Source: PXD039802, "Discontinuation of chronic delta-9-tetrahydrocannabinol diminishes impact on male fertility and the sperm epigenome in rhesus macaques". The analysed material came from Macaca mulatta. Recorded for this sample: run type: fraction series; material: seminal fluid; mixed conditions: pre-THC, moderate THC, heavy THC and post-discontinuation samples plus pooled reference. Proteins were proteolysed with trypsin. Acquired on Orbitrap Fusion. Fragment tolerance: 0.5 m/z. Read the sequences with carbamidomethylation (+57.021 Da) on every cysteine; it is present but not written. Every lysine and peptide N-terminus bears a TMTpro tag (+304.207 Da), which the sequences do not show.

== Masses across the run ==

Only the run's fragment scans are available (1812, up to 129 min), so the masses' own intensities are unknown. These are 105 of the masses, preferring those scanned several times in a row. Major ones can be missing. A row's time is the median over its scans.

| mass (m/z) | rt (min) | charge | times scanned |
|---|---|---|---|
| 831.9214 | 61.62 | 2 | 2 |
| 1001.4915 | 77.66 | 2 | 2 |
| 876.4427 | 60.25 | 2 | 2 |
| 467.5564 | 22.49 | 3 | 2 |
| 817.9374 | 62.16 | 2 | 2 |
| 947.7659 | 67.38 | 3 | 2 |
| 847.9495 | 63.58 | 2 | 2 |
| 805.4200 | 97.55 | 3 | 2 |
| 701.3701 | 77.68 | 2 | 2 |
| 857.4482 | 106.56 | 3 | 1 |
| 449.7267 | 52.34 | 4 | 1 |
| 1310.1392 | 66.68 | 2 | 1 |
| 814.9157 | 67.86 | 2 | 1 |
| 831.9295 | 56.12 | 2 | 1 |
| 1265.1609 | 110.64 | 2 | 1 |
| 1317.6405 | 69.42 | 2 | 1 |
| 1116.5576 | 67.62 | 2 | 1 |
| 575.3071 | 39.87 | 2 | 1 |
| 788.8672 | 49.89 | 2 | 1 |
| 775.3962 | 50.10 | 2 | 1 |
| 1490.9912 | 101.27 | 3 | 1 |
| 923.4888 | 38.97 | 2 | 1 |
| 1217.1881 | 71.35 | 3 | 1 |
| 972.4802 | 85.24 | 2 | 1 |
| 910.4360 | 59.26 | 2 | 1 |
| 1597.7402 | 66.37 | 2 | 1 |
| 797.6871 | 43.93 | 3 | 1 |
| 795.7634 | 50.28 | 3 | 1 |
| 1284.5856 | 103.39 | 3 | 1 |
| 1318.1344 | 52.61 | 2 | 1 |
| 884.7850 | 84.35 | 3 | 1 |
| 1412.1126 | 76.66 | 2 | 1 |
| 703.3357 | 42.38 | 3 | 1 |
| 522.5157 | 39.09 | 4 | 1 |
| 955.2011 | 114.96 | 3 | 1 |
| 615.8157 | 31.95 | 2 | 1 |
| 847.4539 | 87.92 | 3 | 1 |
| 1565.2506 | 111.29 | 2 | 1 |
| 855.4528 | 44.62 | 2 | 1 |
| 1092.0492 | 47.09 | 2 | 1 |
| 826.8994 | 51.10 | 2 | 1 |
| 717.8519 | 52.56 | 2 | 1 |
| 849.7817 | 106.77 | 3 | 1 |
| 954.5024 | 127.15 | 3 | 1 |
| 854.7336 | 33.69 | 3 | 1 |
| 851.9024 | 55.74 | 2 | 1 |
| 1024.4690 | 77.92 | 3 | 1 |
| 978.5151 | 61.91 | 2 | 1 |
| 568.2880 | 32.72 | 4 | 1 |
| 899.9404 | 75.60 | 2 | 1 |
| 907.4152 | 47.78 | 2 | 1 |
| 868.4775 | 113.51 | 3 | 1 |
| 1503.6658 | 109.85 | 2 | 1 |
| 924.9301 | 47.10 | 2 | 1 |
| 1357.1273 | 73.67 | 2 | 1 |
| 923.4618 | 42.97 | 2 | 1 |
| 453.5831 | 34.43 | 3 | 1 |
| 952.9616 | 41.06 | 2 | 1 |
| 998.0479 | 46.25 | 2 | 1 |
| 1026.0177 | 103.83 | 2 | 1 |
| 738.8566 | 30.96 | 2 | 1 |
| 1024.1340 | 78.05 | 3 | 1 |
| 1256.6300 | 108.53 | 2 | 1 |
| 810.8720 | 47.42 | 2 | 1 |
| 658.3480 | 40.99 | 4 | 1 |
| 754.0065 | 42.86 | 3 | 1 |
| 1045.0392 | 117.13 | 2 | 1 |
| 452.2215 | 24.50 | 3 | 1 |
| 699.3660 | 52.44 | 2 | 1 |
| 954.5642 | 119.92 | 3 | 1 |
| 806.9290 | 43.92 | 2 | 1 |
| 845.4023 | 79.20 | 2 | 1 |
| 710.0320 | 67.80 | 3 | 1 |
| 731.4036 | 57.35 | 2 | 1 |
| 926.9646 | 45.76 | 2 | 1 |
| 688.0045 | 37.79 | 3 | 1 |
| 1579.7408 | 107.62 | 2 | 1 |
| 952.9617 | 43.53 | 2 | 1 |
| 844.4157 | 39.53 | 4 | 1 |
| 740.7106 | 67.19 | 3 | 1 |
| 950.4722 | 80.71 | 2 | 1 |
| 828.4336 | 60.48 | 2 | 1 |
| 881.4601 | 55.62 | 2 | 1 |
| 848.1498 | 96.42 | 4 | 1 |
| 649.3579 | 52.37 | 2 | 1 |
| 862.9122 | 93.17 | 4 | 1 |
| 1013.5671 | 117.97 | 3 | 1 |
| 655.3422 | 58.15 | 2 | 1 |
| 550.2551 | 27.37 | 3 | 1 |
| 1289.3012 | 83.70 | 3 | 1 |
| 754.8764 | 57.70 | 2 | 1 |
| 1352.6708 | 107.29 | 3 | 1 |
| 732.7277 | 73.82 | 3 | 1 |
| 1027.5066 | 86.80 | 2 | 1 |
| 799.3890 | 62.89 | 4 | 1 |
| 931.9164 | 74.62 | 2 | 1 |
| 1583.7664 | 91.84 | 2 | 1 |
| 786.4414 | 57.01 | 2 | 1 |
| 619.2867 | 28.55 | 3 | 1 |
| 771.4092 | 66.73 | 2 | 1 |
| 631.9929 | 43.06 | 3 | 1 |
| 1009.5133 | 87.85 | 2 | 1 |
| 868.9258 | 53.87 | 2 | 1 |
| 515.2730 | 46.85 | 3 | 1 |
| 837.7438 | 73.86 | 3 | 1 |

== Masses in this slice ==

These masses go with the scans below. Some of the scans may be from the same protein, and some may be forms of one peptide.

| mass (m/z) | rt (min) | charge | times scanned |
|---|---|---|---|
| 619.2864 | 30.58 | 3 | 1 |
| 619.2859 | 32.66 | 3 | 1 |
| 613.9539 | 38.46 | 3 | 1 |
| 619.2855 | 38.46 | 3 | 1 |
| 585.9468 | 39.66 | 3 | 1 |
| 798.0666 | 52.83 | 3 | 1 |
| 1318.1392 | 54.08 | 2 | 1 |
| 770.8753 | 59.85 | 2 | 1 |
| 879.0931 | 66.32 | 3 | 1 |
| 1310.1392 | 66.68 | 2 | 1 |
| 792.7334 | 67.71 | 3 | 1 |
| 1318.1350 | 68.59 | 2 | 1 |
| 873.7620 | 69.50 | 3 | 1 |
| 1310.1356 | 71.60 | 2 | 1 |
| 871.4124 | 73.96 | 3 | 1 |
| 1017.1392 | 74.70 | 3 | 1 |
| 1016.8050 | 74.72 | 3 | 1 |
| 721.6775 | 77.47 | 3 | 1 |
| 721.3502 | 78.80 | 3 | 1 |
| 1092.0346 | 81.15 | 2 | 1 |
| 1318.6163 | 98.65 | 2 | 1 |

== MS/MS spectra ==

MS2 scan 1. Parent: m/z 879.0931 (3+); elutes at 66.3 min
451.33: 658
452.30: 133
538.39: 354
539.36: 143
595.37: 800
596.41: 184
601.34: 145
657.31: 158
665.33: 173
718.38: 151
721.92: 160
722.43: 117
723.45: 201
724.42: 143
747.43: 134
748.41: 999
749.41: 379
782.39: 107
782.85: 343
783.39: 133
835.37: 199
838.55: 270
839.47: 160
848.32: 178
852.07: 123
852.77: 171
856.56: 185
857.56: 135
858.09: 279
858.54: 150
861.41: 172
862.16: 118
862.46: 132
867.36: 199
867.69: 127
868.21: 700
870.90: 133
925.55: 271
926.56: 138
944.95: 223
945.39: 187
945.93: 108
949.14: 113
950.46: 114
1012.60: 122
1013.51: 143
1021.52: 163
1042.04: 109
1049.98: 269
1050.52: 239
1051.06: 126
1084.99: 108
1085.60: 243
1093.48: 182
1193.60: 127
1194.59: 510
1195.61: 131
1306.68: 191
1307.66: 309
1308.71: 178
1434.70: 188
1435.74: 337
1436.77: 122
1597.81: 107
Labelled peaks: 451.33 y1 +K, 538.39 y2 +S, 595.37 y3 +G, 723.45 y4 +Q, 838.55 y5 +D, 925.55 y6 +S, 601.34 y8++ +EM[Oxidation], 665.33 y9++ +Q, 721.92 y10++ +L, 748.41 b4, 835.37 b5 +S, 950.46 b6 +D, 1193.60 b8 +NE, 1306.68 b9 +L, 1434.70 b10 +Q, 782.85 b11++ +E, 1093.48 b17++, 452.30 y1 iso1, 539.36 y2 iso1, 596.41 y3 iso1, 749.41 b4 iso1, 839.47 y5 iso1, 926.56 y6 iso1
Suggested sequence: DQTVSDNELQEM[Oxidation]SDQGSK
Probability correct: 0.99
Close rivals: n/a
From: Clusterin (CLU, A0A5F7ZJ02)

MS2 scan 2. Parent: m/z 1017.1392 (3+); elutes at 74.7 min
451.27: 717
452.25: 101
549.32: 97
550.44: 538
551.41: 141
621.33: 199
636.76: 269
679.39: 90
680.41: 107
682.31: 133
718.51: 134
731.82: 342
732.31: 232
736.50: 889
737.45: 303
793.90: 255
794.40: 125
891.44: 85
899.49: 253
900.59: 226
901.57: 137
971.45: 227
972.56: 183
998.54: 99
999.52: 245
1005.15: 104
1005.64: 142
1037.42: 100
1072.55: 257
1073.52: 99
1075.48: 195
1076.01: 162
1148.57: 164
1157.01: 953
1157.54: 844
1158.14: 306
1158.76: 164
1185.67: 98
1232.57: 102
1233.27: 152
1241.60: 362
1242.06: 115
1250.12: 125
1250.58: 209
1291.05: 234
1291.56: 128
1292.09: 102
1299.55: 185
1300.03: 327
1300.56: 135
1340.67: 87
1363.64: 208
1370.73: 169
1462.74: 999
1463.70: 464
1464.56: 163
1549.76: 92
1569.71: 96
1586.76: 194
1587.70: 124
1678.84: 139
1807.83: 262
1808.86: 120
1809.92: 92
Labelled peaks: 451.27 y1 +K, 550.44 y2 +V, 736.50 y4 +GE, 899.49 y5 +Y, 1241.60 y9, 621.33 y9++, 1370.73 y10 +E, 1586.76 y12 +SE, 793.90 y12++, 549.32 b2 +ED, 971.45 b6, 1072.55 b7 +T, 1232.57 b8 +C, 1363.64 b9 +M, 1462.74 b10 +V, 731.82 b10++, 1549.76 b11 +S, 1678.84 b12 +E, 1807.83 b13 +E, 1075.48 b17++, 1157.01 b18++ +Y, 1185.67 b19++ +G, 1250.12 b20++ +E, 1300.03 b21++ +V, 718.51 y4-H2O, 679.39 y3 or a4, 452.25 y1 iso1, 551.41 y2 iso1, 737.45 y4 iso1, 1073.52 b7 iso1, 1463.70 b10 iso1, 1587.70 y12 iso1, 1808.86 b13 iso1
Suggested sequence: EDTGTYTCMVSEEGGNNYGEVK isolated at M+1
Probability correct: 0.99
Close rivals: n/a
From: Junctional adhesion molecule A (EGK_01518, G7ME82)

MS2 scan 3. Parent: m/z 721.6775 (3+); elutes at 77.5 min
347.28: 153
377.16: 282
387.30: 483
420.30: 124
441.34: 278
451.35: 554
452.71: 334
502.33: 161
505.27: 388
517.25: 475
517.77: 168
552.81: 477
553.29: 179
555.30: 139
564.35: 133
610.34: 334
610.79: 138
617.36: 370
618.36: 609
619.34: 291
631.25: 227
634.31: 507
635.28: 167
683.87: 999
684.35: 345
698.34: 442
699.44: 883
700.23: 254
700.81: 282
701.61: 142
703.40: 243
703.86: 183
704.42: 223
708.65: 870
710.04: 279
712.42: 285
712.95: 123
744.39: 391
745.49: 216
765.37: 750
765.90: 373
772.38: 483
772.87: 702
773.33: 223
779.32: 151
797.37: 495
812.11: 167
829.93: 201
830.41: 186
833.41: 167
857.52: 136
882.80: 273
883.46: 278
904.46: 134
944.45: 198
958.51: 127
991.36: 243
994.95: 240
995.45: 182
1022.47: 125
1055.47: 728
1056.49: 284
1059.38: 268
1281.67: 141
Labelled peaks: 377.16 y3 +N[Deamidated]SR, 505.27 y4 +Q, 634.31 y5 +E, 797.37 y6 +Y, 944.45 y7 +F, 1059.38 y8 +D, 617.36 b4, 833.41 b6 +SE, 904.46 b7 +A, 517.25 b8++ +E, 552.81 b9++ +A, 610.34 b10++ +D, 683.87 b11++ +F, 765.37 b12++ +Y, 829.93 b13++ +E, 994.95 b16++ +QN[Deamidated]S, 779.32 y6-H2O, 635.28 y5 iso1
Suggested sequence: AAAVSEAEADFYEQN[Deamidated]SR
Probability correct: 0.60
Close rivals: AAAVSEAEADFYEQ[Deamidated]NSR (0.30)
Localization is not certain.
From: Alpha-N-acetylglucosaminidase (NAGLU, A0A5F8AMJ9)

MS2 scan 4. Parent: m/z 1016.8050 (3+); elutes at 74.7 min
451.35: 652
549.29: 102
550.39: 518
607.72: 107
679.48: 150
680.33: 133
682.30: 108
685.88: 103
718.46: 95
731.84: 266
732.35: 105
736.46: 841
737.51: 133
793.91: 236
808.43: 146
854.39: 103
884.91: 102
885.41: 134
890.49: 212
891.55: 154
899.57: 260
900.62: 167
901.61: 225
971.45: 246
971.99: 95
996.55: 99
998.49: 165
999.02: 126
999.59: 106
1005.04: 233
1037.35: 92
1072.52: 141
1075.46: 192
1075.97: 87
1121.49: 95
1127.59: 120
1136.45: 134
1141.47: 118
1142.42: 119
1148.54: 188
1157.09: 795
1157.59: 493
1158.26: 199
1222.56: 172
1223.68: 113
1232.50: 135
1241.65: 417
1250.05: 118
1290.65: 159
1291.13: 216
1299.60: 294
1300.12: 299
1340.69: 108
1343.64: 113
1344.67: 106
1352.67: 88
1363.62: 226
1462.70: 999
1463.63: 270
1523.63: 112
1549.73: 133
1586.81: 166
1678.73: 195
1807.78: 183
Labelled peaks: 451.35 y1 +K, 550.39 y2 +V, 679.48 y3 +E, 736.46 y4 +G, 899.57 y5 +Y, 1127.59 y7 +NN, 1241.65 y9 +GG, 685.88 y10++ +E, 1586.81 y12 +SE, 793.91 y12++, 1121.49 y17++, 549.29 b2 +ED, 808.43 b5 +TGT, 971.45 b6 +Y, 1072.52 b7 +T, 1232.50 b8 +C, 1363.62 b9 +M, 1462.70 b10 +V, 1549.73 b11 +S, 1678.73 b12 +E, 1807.78 b13 +E, 1075.46 b17++, 1157.09 b18++ +Y, 1250.05 b20++ +GE, 718.46 y4-H2O, 996.55 y6-NH3, 1352.67 y10-H2O, 1290.65 b21-H2O++, 737.51 y4 iso1, 900.62 y5 iso1, 1463.63 b10 iso1
Suggested sequence: EDTGTYTCMVSEEGGNNYGEVK
Probability correct: 0.99
Close rivals: n/a
From: Junctional adhesion molecule A (EGK_01518, G7ME82)

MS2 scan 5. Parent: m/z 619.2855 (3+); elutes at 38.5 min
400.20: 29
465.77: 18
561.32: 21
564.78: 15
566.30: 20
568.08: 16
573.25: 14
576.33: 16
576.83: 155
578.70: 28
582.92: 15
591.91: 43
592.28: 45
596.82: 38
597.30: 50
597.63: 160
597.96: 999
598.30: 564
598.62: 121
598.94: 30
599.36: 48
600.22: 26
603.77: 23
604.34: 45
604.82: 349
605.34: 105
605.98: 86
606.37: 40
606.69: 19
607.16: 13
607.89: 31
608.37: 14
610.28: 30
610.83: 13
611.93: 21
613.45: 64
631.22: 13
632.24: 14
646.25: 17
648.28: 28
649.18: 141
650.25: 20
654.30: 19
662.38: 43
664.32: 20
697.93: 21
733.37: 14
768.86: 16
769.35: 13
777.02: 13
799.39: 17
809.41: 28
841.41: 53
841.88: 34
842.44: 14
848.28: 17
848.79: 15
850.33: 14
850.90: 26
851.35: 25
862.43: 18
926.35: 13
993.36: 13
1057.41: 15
Labelled peaks: 597.96 y9++, 648.28 y10++ +T, 561.32 b2 +QQ, 662.38 b3 +T, 596.82 b7++, 841.41 b11++
Suggested sequence: QQTHMM[Oxidation]DVM[Oxidation]QDR
Probability correct: 0.85
Close rivals: n/a
From: Clusterin (CLU, A0A5F7ZJ02)

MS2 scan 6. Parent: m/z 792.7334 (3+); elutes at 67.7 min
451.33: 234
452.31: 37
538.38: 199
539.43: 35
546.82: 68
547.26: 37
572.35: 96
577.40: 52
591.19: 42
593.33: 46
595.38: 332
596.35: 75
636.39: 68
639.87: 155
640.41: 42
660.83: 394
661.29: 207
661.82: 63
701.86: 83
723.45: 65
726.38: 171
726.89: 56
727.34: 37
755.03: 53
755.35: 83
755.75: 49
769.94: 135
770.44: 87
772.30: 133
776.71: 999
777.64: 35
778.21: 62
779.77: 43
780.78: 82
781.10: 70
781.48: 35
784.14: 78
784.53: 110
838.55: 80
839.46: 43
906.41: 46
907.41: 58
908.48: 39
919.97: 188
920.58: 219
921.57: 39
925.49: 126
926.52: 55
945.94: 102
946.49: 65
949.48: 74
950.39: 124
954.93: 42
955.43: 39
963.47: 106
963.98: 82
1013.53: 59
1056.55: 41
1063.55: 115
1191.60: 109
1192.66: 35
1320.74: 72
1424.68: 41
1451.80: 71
Compared with scan 1, the neutral mass is about 259.08 Da lighter. The peaks in common include scan 1's y1, y2, y3, y4, y5 and y6. Shifted by that mass, divided by the ion's charge: that scan's b17++ to 963.47 (b15++ here).
Labelled peaks: 451.33 y1 +K, 538.38 y2 +S, 595.38 y3 +G, 723.45 y4 +Q, 838.55 y5 +D, 925.49 y6 +S, 1056.55 y7 +M, 593.33 y8++ +E, 950.39 b6, 1063.55 b7 +L, 1191.60 b8 +Q, 1320.74 b9 +E, 660.83 b9++, 1451.80 b10 +M, 726.38 b10++, 919.97 b14++, 963.47 b15++ +S, 577.40 y3-H2O, 907.41 y6-H2O, 452.31 y1 iso1, 539.43 y2 iso1, 839.46 y5 iso1, 926.52 y6 iso1, 1192.66 b8 iso1
Suggested sequence: TVSDNELQEMSDQGSK
Probability correct: 0.99
Close rivals: n/a
From: Clusterin (CLU, A0A5F7ZJ02)

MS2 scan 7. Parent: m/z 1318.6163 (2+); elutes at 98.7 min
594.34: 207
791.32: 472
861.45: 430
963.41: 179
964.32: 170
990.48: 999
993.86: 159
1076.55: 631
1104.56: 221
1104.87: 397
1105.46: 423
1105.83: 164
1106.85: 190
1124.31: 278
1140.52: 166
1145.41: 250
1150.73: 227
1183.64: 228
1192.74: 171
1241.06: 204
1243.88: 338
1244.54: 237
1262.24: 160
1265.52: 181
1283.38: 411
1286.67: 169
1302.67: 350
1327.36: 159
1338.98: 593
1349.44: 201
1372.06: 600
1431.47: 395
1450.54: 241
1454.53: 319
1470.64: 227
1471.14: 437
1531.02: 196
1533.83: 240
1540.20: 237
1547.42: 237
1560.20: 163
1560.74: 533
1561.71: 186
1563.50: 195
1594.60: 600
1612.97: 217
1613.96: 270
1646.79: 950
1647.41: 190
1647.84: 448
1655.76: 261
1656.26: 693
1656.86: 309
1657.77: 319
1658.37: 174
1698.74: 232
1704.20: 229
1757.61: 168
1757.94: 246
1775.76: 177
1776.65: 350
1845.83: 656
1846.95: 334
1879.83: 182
Labelled peaks: 791.32 y6, 963.41 y8 +GD, 1076.55 y9 +L, 1450.54 y12 +CVD, 1646.79 y14 +PV, 1775.76 y15 +E, 594.34 b2 +EC, 861.45 b5 +PGI, 990.48 b6 +E, 1560.74 b11, 1845.83 b14 +LGD, 1655.76 b12-H2O, 1561.71 b11 iso1, 1846.95 b14 iso1
Suggested sequence: ECPGIEPVCVDLGDWEATER
Probability correct: 0.90
Close rivals: n/a
From: L-xylulose reductase (DCXR, A0A5F7Z8L3)

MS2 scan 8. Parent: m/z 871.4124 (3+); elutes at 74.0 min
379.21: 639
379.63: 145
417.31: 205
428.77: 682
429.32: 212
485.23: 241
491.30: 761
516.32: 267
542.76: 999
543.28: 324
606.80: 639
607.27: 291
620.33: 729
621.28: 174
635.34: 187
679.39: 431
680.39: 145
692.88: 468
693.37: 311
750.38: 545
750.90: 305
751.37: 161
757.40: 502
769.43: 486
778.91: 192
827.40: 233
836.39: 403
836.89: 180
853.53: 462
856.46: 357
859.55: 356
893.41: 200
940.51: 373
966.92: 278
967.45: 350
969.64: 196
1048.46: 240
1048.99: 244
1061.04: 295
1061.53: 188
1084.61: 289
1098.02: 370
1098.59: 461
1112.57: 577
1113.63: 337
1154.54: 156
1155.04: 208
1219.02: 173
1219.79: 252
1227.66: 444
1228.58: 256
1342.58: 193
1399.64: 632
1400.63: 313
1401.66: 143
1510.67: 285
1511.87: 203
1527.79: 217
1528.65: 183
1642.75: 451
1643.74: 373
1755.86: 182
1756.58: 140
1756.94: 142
Labelled peaks: 417.31 y3 +IER, 516.32 y4 +V, 679.39 y5 +Y, 940.51 y7 +NF, 1112.57 y9 +GD, 1227.66 y10 +D, 1342.58 y11 +D, 1399.64 y12 +G, 1527.79 y13 +Q, 1642.75 y14 +D, 1755.86 y15 +I, 1061.04 y18++ +EHV, 491.30 b2 +AD, 620.33 b3 +E, 757.40 b4 +H, 379.21 b4++, 856.46 b5 +V, 428.77 b5++, 969.64 b6 +I, 485.23 b6++, 1084.61 b7 +D, 542.76 b7++, 606.80 b8++ +Q, 635.34 b9++ +G, 692.88 b10++ +D, 750.38 b11++ +D, 778.91 b12++ +G, 836.39 b13++ +D, 893.41 b14++ +N, 966.92 b15++ +F, 1048.46 b16++ +Y, 1098.02 b17++ +V, 1154.54 b18++ +I, 1219.02 b19++ +E, 1510.67 y13-NH3, 827.40 b13-H2O++, 621.28 b3 iso1, 680.39 y5 iso1, 1113.63 y9 iso1, 1228.58 y10 iso1, 1400.63 y12 iso1, 1511.87 y13-NH3 iso1, 1528.65 y13 iso1, 1643.74 y14 iso1
Suggested sequence: ADEHVIDQGDDGDNFYVIER isolated at M+1
Probability correct: 0.90
Close rivals: n/a
From: cAMP-dependent protein kinase type II-alpha regulatory subunit (PRKAR2A, F7HAK5)

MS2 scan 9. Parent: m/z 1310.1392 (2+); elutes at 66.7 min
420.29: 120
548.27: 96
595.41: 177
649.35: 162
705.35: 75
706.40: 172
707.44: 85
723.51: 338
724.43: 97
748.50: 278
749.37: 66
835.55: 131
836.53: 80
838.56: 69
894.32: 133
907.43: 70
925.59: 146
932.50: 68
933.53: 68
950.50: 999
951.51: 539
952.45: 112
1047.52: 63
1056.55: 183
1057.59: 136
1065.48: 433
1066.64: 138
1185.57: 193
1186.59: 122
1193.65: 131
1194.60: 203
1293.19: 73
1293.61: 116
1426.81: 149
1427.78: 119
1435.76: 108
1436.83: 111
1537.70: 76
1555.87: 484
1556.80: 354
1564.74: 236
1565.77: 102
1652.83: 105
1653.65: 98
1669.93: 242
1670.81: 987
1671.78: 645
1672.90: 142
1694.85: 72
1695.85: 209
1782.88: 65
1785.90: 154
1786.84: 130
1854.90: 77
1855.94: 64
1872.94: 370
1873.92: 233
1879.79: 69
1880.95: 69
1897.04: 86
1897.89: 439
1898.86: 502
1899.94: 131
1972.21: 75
Compared with scan 1, this peptide measures about 15.99 Da lighter. Shared peaks include scan 1's b4, b5, b6, b8, y3, y4, y5 and y6.
Labelled peaks: 595.41 y3 +GSK, 723.51 y4 +Q, 838.56 y5 +D, 925.59 y6 +S, 1056.55 y7 +M, 1185.57 y8 +E, 1426.81 y10 +LQ, 1555.87 y11 +E, 1669.93 y12 +N, 420.29 b1 +D, 548.27 b2 +Q, 649.35 b3 +T, 748.50 b4 +V, 835.55 b5 +S, 950.50 b6 +D, 1193.65 b8 +NE, 1694.85 b12, 1897.04 b14 +SD, 706.40 y4-NH3, 907.43 y6-H2O, 1537.70 y11-H2O, 1652.83 y12-NH3, 1854.90 y14-NH3, 932.50 b6-H2O, 933.53 b6-NH3, 1047.52 b7-NH3, 1879.79 b14-NH3, 707.44 y4-NH3 iso1, 724.43 y4 iso1, 749.37 b4 iso1, 836.53 b5 iso1, 951.51 b6 iso1, 1057.59 y7 iso1, 1186.59 y8 iso1, 1427.78 y10 iso1, 1556.80 y11 iso1, 1653.65 y12-NH3 iso1, 1855.94 y14-NH3 iso1, 1880.95 b14-NH3 iso1
Suggested sequence: DQTVSDNELQEMSDQGSK
Probability correct: 0.99
Close rivals: n/a
From: Clusterin (CLU, A0A5F7ZJ02)

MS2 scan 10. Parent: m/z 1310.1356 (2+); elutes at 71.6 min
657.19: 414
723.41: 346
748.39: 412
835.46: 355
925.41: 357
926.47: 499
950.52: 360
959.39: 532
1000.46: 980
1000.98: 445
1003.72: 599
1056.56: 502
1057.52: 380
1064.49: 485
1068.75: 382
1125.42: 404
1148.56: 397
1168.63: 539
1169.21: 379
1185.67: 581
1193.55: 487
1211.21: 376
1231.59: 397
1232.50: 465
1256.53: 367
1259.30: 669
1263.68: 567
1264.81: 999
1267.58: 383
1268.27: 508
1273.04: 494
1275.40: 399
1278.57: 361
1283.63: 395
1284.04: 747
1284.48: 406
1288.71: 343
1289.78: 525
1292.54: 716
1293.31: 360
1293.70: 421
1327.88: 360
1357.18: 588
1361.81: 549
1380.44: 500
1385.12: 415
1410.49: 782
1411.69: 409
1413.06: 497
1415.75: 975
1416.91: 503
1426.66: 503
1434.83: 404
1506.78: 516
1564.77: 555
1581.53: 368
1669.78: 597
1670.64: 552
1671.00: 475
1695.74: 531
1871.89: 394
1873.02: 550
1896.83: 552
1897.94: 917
The same precursor as scan 9, but 5 min later. Recurring here: that scan's b8, b14, y4, y6, y7, y8, y10 and y12.
Labelled peaks: 723.41 y4, 925.41 y6 +SD, 1056.56 y7 +M, 1185.67 y8 +E, 1426.66 y10 +LQ, 1669.78 y12 +NE, 1871.89 y14 +SD, 748.39 b4, 835.46 b5 +S, 950.52 b6 +D, 1064.49 b7 +N, 1193.55 b8 +E, 1434.83 b10 +LQ, 1896.83 b14, 1057.52 y7 iso1, 1670.64 y12 iso1, 1873.02 y14 iso1
Suggested sequence: DQTVSDNELQEMSDQGSK
Probability correct: 0.99
Close rivals: n/a
From: Clusterin (CLU, A0A5F7ZJ02)

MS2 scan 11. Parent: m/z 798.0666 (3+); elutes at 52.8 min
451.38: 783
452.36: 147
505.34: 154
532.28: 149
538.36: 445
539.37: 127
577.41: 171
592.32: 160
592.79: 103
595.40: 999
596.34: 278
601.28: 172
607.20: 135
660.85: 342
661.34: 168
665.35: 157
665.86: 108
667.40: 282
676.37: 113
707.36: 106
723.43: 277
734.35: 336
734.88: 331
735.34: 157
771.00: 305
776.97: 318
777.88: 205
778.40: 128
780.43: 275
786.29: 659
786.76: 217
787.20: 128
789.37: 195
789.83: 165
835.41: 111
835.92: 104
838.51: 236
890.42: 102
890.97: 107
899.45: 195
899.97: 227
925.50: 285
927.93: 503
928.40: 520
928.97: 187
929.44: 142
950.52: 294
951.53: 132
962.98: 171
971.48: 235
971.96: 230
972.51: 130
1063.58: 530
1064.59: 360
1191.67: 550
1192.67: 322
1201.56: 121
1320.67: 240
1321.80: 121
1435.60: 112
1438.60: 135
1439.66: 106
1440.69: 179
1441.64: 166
Compared with scan 6, this peptide measures about 16.00 Da heavier. The peaks in common include scan 6's b9, b9++, y1, y2, y3, y4, y5 and y6. Shifted by that mass, divided by the ion's charge: that scan's b10++ to 734.35, b14++ to 928.40, b15++ to 971.48, y8++ to 601.28.
Labelled peaks: 451.38 y1 +K, 538.36 y2 +S, 595.40 y3 +G, 723.43 y4 +Q, 838.51 y5 +D, 925.50 y6 +S, 1201.56 y8 +EM[Oxidation], 601.28 y8++, 665.35 y9++ +Q, 786.29 y11++ +EL, 505.34 b2 +TV, 707.36 b4 +SD, 950.52 b6 +NE, 1063.58 b7 +L, 1191.67 b8 +Q, 1320.67 b9 +E, 660.85 b9++, 734.35 b10++ +M[Oxidation], 835.41 b12++ +SD, 899.45 b13++ +Q, 928.40 b14++ +G, 971.48 b15++ +S, 577.41 y3-H2O, 890.42 b13-H2O++, 592.32 b3 or y8-H2O++, 452.36 y1 iso1, 539.37 y2 iso1, 951.53 b6 iso1, 1064.59 b7 iso1, 1192.67 b8 iso1, 1321.80 b9 iso1
Suggested sequence: TVSDNELQEM[Oxidation]SDQGSK
Probability correct: 0.99
Close rivals: n/a
From: Clusterin (CLU, A0A5F7ZJ02)

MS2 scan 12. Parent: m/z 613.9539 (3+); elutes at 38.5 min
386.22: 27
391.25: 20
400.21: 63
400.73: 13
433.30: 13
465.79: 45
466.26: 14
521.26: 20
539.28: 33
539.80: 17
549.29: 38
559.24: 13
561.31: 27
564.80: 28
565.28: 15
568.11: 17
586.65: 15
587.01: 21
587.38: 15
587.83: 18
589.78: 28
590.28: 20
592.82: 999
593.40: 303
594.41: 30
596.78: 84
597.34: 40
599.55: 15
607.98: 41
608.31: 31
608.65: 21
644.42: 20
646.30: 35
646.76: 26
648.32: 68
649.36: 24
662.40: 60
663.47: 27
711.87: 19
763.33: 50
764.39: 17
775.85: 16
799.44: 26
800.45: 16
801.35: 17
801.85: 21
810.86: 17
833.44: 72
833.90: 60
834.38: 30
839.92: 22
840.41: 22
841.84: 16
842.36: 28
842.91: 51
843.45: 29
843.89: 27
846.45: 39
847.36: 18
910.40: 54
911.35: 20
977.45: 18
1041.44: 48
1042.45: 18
Compared with scan 5, the neutral mass is about 15.99 Da lighter. The peaks in common include scan 5's b2, b3 and b7++. Shifted by that mass, divided by the ion's charge: that scan's b11++ to 833.44, y9++ to 589.78.
Labelled peaks: 549.29 y4, 648.32 y5 +V, 763.33 y6 +D, 910.40 y7 +M[Oxidation], 1041.44 y8 +M, 521.26 y8++, 589.78 y9++ +H, 561.31 b2 +QQ, 662.40 b3 +T, 799.44 b4 +H, 465.79 b5++ +M, 539.28 b6++ +M[Oxidation], 596.78 b7++ +D, 646.30 b8++ +V, 833.44 b11++ +MQD, 644.42 b3-H2O, 649.36 y5 iso1, 663.47 b3 iso1, 764.39 y6 iso1, 800.45 b4 iso1, 911.35 y7 iso1, 1042.45 y8 iso1
Suggested sequence: QQTHMM[Oxidation]DVMQDR
Probability correct: 0.95
Close rivals: n/a
From: Clusterin (CLU, A0A5F7ZJ02)

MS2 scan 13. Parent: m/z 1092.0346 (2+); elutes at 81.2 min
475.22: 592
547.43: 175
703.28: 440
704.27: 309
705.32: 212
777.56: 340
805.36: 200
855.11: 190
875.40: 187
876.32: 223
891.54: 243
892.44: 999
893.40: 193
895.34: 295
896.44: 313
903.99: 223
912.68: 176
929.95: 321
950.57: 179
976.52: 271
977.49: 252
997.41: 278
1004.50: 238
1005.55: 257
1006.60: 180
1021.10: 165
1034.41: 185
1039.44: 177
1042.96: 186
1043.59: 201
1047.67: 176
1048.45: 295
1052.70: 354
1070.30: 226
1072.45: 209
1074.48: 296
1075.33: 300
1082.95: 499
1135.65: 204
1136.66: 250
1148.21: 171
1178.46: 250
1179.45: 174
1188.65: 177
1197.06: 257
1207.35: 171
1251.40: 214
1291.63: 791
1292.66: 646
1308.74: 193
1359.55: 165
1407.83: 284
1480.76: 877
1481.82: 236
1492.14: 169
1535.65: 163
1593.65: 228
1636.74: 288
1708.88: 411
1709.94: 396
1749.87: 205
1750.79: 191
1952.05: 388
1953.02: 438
Labelled peaks: 475.22 y4, 703.28 y6 +LD, 875.40 y8 +GD, 976.52 y9 +T, 1178.46 y11 +MA, 1291.63 y12 +L, 1535.65 y14 +EN[Deamidated], 1636.74 y15 +T, 1749.87 y16 +I, 547.43 b2 +EI, 777.56 b4 +TE, 892.44 b5 +N[Deamidated], 1005.55 b6 +L, 1136.66 b7 +M, 1308.74 b9 +AT, 1480.76 b11 +GD, 1708.88 b13 +LD, 1952.05 b15 +QD, 1082.95 precursor-H2O++, 893.40 b5 iso1, 1006.60 b6 iso1, 1179.45 y11 iso1, 1292.66 y12 iso1, 1481.82 b11 iso1, 1709.94 b13 iso1, 1750.79 y16 iso1, 1953.02 b15 iso1
Suggested sequence: EITEN[Deamidated]LMATGDLDQDGR
Probability correct: 0.90
Close rivals: n/a
From: Lymphocyte cytosolic protein 1 (LCP1, F7HQU5)

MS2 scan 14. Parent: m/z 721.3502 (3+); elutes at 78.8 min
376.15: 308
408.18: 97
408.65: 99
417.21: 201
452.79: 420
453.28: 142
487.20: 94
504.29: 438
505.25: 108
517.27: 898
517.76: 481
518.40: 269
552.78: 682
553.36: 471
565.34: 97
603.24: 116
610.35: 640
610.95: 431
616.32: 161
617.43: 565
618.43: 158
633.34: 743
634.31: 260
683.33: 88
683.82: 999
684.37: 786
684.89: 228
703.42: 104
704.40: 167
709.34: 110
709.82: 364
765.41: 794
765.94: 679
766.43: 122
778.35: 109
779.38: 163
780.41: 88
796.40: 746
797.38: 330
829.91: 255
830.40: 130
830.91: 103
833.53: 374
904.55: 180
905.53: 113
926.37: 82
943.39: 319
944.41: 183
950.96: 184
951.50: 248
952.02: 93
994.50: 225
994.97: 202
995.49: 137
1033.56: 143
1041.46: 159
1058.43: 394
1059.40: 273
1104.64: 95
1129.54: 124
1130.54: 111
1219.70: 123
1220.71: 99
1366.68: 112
Labelled peaks: 376.15 y3 +NSR, 504.29 y4 +Q, 633.34 y5 +E, 796.40 y6 +Y, 943.39 y7 +F, 1058.43 y8 +D, 1129.54 y9 +A, 565.34 y9++, 617.43 b4, 704.40 b5 +S, 833.53 b6 +E, 904.55 b7 +A, 1033.56 b8 +E, 517.27 b8++, 1104.64 b9 +A, 552.78 b9++, 1219.70 b10 +D, 610.35 b10++, 1366.68 b11 +F, 683.82 b11++, 765.41 b12++ +Y, 829.91 b13++ +E, 950.96 b15++ +QN, 994.50 b16++ +S, 616.32 y5-NH3, 778.35 y6-H2O, 779.38 y6-NH3, 1041.46 y8-NH3, 505.25 y4 iso1, 618.43 b4 iso1, 634.31 y5 iso1, 780.41 y6-NH3 iso1, 797.38 y6 iso1, 905.53 b7 iso1, 944.41 y7 iso1, 1059.40 y8 iso1, 1130.54 y9 iso1, 1220.71 b10 iso1
Suggested sequence: AAAVSEAEADFYEQNSR
Probability correct: 0.99
Close rivals: n/a
From: Alpha-N-acetylglucosaminidase (NAGLU, A0A5F8AMJ9)

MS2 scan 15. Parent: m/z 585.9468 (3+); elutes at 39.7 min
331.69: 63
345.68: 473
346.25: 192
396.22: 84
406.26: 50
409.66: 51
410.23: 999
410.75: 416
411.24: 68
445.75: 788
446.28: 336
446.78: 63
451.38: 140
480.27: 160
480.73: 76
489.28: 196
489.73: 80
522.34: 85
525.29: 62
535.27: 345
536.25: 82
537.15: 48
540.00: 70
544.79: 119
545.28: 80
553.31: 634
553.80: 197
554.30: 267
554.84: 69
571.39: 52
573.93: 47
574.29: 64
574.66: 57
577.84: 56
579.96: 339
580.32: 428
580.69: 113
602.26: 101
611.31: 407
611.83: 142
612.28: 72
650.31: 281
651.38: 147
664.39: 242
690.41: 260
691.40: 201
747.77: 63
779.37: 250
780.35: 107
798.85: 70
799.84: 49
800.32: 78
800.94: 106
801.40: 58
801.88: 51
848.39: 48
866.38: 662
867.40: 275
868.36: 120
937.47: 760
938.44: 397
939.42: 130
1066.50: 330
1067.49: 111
Labelled peaks: 535.27 y4, 650.31 y5 +D, 779.37 y6 +E, 866.38 y7 +S, 937.47 y8 +A, 1066.50 y9 +E, 406.26 b1 +T, 553.31 b2 +F, 690.41 b3 +H, 345.68 b3++, 410.23 b4++ +E, 445.75 b5++ +A, 489.28 b6++ +S, 553.80 b7++ +E, 611.31 b8++ +D, 747.77 b10++ +CI, 848.39 y7-H2O, 480.27 b6-H2O++, 544.79 b7-H2O++, 602.26 y10++ or b8-H2O++, 580.32 precursor-H2O+++, 536.25 y4 iso1, 651.38 y5 iso1, 780.35 y6 iso1, 867.40 y7 iso1, 938.44 y8 iso1, 1067.49 y9 iso1
Suggested sequence: TFHEASEDCISR
Probability correct: 0.99
Close rivals: n/a
From: C-type lectin domain family 3 member B (CLEC3B, F6T0W5)

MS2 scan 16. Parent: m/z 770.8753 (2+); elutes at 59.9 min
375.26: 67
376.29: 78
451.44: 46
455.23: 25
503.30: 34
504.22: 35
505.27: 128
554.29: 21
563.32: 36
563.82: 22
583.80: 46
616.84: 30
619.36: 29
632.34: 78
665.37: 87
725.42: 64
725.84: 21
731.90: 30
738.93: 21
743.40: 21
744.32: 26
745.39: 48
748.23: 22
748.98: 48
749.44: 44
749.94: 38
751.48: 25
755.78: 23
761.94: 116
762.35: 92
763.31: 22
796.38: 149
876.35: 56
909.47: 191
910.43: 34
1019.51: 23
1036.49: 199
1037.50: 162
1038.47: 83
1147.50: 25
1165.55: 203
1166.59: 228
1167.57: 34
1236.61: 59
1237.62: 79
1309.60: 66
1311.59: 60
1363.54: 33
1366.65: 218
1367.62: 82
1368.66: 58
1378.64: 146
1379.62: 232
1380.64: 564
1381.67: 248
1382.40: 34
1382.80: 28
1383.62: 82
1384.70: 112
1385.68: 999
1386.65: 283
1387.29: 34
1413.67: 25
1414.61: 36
Labelled peaks: 375.26 y3 +AER, 503.30 y4 +Q, 632.34 y5 +Q[Deamidated], 745.39 y6 +L, 1036.49 y8 +CM, 1165.55 y9 +E, 376.29 b1 +A, 505.27 b2 +E, 665.37 b3 +C, 796.38 b4 +M, 909.47 b5 +L, 1166.59 b7 +Q[Deamidated]Q, 1237.62 b8 +A, 1366.65 b9 +E, 1019.51 y8-NH3, 1147.50 y9-H2O, 761.94 precursor-H2O++, 910.43 b5 iso1, 1037.50 y8 iso1, 1167.57 b7 iso1, 1367.62 b9 iso1
Suggested sequence: AECMLQ[Deamidated]QAER
Probability correct: 0.50
Close rivals: AECMLQQ[Deamidated]AER (0.45)
Localization is not certain.
From: Lymphocyte cytosolic protein 1 (LCP1, F7HQU5)

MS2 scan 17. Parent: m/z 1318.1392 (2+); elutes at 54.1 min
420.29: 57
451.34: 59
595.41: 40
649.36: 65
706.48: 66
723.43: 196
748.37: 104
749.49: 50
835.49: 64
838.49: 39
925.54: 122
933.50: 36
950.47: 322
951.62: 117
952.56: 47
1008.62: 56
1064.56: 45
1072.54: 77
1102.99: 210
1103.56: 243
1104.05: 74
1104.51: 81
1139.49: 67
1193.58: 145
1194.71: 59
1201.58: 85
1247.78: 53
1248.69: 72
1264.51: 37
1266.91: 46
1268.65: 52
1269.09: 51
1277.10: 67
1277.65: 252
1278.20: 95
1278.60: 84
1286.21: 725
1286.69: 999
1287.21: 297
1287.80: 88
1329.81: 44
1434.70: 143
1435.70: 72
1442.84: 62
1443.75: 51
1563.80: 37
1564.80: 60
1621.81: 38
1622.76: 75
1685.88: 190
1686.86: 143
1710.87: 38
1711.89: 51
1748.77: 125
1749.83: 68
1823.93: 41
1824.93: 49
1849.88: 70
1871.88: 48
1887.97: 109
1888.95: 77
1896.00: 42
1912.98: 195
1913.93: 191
Same neutral mass as scan 1, at another charge, but 12 min earlier. The peaks in common include that scan's b6, b8, b10, y1, y3, y4, y5 and y6.
Labelled peaks: 451.34 y1 +K, 595.41 y3 +GS, 723.43 y4 +Q, 838.49 y5 +D, 925.54 y6 +S, 1072.54 y7 +M[Oxidation], 1201.58 y8 +E, 1442.84 y10 +LQ, 1685.88 y12 +NE, 1887.97 y14 +SD, 420.29 b1 +D, 649.36 b3 +QT, 748.37 b4 +V, 835.49 b5 +S, 950.47 b6 +D, 1064.56 b7 +N, 1193.58 b8 +E, 1434.70 b10 +LQ, 1563.80 b11 +E, 1710.87 b12 +M[Oxidation], 1912.98 b14 +SD, 706.48 y4-NH3, 933.50 b6-NH3, 749.49 b4 iso1, 951.62 b6 iso1, 1194.71 b8 iso1, 1435.70 b10 iso1, 1443.75 y10 iso1, 1686.86 y12 iso1, 1888.95 y14 iso1, 1913.93 b14 iso1
Suggested sequence: DQTVSDNELQEM[Oxidation]SDQGSK
Probability correct: 0.99
Close rivals: n/a
From: Clusterin (CLU, A0A5F7ZJ02)

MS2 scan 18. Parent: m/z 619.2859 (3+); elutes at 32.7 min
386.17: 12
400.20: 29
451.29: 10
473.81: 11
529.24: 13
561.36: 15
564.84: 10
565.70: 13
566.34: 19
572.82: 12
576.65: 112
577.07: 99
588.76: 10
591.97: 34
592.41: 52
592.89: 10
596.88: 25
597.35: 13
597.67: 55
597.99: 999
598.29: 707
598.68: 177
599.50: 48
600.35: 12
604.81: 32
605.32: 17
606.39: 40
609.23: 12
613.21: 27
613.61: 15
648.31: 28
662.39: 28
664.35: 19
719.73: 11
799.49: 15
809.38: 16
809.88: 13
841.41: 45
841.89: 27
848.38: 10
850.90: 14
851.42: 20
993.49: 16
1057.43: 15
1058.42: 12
The same precursor as scan 5, but 6 min earlier. A modification may sit on another residue here, which would move the fragments between the two sites. Shared peaks include scan 5's b3, b7++, b11++, y9++ and y10++.
Labelled peaks: 597.99 y9++, 648.31 y10++ +T, 662.39 b3 +QQT, 596.88 b7++, 841.41 b11++
Suggested sequence: QQTHM[Oxidation]MDVM[Oxidation]QDR
Probability correct: 0.60
Close rivals: QQTHMM[Oxidation]DVM[Oxidation]QDR (0.20); QQTHM[Oxidation]M[Oxidation]DVMQDR (0.10)
Localization is not certain.
From: Clusterin (CLU, A0A5F7ZJ02)

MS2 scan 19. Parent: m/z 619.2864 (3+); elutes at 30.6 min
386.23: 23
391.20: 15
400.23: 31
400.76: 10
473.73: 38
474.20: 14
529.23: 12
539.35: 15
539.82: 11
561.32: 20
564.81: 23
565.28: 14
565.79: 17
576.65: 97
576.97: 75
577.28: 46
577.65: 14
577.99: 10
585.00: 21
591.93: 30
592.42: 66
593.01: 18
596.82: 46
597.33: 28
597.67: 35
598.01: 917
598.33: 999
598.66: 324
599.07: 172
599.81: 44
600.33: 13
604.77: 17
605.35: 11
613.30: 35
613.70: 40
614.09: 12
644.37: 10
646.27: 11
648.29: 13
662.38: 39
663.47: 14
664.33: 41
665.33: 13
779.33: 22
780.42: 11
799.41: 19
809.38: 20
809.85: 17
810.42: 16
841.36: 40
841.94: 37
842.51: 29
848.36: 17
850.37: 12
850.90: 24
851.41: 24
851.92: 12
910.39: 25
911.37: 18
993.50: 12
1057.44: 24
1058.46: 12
The same precursor as scan 5, but 8 min earlier. A modification may sit on another residue here, which would move the fragments between the two sites. The peaks in common include that scan's b3, b7++, b11++ and y9++.
Labelled peaks: 664.33 y5, 779.33 y6 +D, 910.39 y7 +M, 1057.44 y8 +M[Oxidation], 598.01 y9++ +H, 662.38 b3 +QQT, 473.73 b5++ +HM[Oxidation], 596.82 b7++ +MD, 841.36 b11++, 663.47 b3 iso1, 665.33 y5 iso1, 780.42 y6 iso1, 911.37 y7 iso1, 1058.46 y8 iso1
Suggested sequence: QQTHM[Oxidation]MDVM[Oxidation]QDR
Probability correct: 0.85
Close rivals: n/a
From: Clusterin (CLU, A0A5F7ZJ02)

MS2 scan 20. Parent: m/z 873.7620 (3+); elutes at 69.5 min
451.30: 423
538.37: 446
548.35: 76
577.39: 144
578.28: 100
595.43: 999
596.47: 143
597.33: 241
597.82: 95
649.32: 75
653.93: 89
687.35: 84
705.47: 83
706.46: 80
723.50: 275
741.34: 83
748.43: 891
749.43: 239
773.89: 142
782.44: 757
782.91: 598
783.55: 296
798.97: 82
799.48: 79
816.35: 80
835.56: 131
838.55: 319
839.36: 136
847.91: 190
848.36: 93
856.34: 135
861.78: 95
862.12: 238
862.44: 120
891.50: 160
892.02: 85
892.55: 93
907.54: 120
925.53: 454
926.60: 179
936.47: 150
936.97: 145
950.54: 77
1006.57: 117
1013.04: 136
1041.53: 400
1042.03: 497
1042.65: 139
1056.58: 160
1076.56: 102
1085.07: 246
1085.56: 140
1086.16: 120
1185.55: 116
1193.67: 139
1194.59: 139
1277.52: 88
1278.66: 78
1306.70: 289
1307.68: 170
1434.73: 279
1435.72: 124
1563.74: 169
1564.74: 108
Same neutral mass as scan 9, at another charge, but 3 min later. The peaks in common include scan 9's b6, b8, y3, y4, y5, y6, y7 and y8.
Labelled peaks: 451.30 y1 +K, 538.37 y2 +S, 595.43 y3 +G, 723.50 y4 +Q, 838.55 y5 +D, 925.53 y6 +S, 1056.58 y7 +M, 1185.55 y8 +E, 936.47 y14++, 548.35 b2 +DQ, 649.32 b3 +T, 748.43 b4 +V, 950.54 b6 +SD, 1193.67 b8 +NE, 1306.70 b9 +L, 653.93 b9++, 1434.73 b10 +Q, 1563.74 b11 +E, 782.44 b11++, 847.91 b12++ +M, 891.50 b13++ +S, 1013.04 b15++ +DQ, 1041.53 b16++ +G, 1085.07 b17++ +S, 577.39 y3-H2O, 907.54 y6-H2O, 835.56 y12++ or b5, 596.47 y3 iso1, 749.43 b4 iso1, 839.36 y5 iso1, 926.60 y6 iso1, 1307.68 b9 iso1, 1435.72 b10 iso1, 1564.74 b11 iso1
Suggested sequence: DQTVSDNELQEMSDQGSK
Probability correct: 0.99
Close rivals: n/a
From: Clusterin (CLU, A0A5F7ZJ02)

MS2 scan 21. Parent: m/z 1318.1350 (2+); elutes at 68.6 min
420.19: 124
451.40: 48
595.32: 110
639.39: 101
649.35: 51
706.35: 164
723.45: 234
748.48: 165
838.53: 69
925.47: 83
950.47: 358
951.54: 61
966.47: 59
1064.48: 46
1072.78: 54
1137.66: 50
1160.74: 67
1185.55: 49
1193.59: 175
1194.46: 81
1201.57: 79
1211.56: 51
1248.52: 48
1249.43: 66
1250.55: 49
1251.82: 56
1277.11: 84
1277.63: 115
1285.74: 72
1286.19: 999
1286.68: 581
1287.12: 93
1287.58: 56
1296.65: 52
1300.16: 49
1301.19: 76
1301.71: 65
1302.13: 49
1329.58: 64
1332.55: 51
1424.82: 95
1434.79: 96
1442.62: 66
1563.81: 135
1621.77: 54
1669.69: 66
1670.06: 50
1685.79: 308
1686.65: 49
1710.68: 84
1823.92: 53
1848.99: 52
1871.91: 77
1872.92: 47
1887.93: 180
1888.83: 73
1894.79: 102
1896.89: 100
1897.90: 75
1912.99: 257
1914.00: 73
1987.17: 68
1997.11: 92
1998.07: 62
Same neutral mass as scan 1, at another charge, but 2 min later. Shared peaks include scan 1's b6, b8, b10, y1, y3, y4, y5 and y6.
Labelled peaks: 451.40 y1 +K, 595.32 y3 +GS, 723.45 y4 +Q, 838.53 y5 +D, 925.47 y6 +S, 1072.78 y7 +M[Oxidation], 1201.57 y8 +E, 1329.58 y9 +Q, 1442.62 y10 +L, 1685.79 y12 +NE, 1887.93 y14 +SD, 420.19 b1 +D, 649.35 b3 +QT, 748.48 b4 +V, 950.47 b6 +SD, 1064.48 b7 +N, 1193.59 b8 +E, 1434.79 b10 +LQ, 1563.81 b11 +E, 1710.68 b12 +M[Oxidation], 1912.99 b14 +SD, 706.35 y4-NH3, 1424.82 y10-H2O, 1894.79 b14-H2O, 951.54 b6 iso1, 1194.46 b8 iso1, 1686.65 y12 iso1, 1888.83 y14 iso1, 1914.00 b14 iso1
Suggested sequence: DQTVSDNELQEM[Oxidation]SDQGSK
Probability correct: 0.99
Close rivals: n/a
From: Clusterin (CLU, A0A5F7ZJ02)

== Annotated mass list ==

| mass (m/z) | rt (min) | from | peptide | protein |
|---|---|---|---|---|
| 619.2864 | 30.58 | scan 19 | QQTHM[Oxidation]MDVM[Oxidation]QDR | CLU |
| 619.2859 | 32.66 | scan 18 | QQTHM[Oxidation]MDVM[Oxidation]QDR (site uncertain) | CLU |
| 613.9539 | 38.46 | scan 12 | QQTHMM[Oxidation]DVMQDR | CLU |
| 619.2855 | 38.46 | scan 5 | QQTHMM[Oxidation]DVM[Oxidation]QDR | CLU |
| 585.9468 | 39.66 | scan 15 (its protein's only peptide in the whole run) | TFHEASEDCISR | CLEC3B (rests on one peptide) |
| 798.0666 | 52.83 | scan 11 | TVSDNELQEM[Oxidation]SDQGSK | CLU |
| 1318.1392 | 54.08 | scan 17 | DQTVSDNELQEM[Oxidation]SDQGSK | CLU |
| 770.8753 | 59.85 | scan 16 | AECMLQ[Deamidated]QAER (site uncertain) | LCP1 |
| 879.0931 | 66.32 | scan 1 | DQTVSDNELQEM[Oxidation]SDQGSK | CLU |
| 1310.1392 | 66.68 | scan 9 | DQTVSDNELQEMSDQGSK | CLU |
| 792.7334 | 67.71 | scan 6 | TVSDNELQEMSDQGSK | CLU |
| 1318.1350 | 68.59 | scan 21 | DQTVSDNELQEM[Oxidation]SDQGSK | CLU |
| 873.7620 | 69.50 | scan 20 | DQTVSDNELQEMSDQGSK | CLU |
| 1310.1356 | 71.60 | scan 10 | DQTVSDNELQEMSDQGSK | CLU |
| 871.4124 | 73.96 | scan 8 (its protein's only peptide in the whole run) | ADEHVIDQGDDGDNFYVIER isolated at M+1 | PRKAR2A (rests on one peptide) |
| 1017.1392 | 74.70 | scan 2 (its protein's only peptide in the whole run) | EDTGTYTCMVSEEGGNNYGEVK isolated at M+1 | Junctional adhesion molecule A (G7ME82) (rests on one peptide) |
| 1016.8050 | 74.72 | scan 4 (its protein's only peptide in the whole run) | EDTGTYTCMVSEEGGNNYGEVK | Junctional adhesion molecule A (G7ME82) (rests on one peptide) |
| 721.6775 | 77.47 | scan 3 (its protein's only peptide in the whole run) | AAAVSEAEADFYEQN[Deamidated]SR (site uncertain) | NAGLU (rests on one peptide) |
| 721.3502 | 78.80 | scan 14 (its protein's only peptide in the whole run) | AAAVSEAEADFYEQNSR | NAGLU (rests on one peptide) |
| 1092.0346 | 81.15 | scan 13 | EITEN[Deamidated]LMATGDLDQDGR | LCP1 |
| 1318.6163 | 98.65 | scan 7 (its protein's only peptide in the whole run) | ECPGIEPVCVDLGDWEATER | DCXR (rests on one peptide) |

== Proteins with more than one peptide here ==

- Scans 1, 5, 6, 9, 10, 11, 12, 17, 18, 19, 20 and 21: 3 peptides of Clusterin (CLU, A0A5F7ZJ02). These scans cover residues 63-80 and 208-219 of its 489 residues.
- Scans 13 and 16: 2 peptides of Lymphocyte cytosolic protein 1 (LCP1, F7HQU5). These scans cover residues 52-68 and 343-352 of its 636 residues.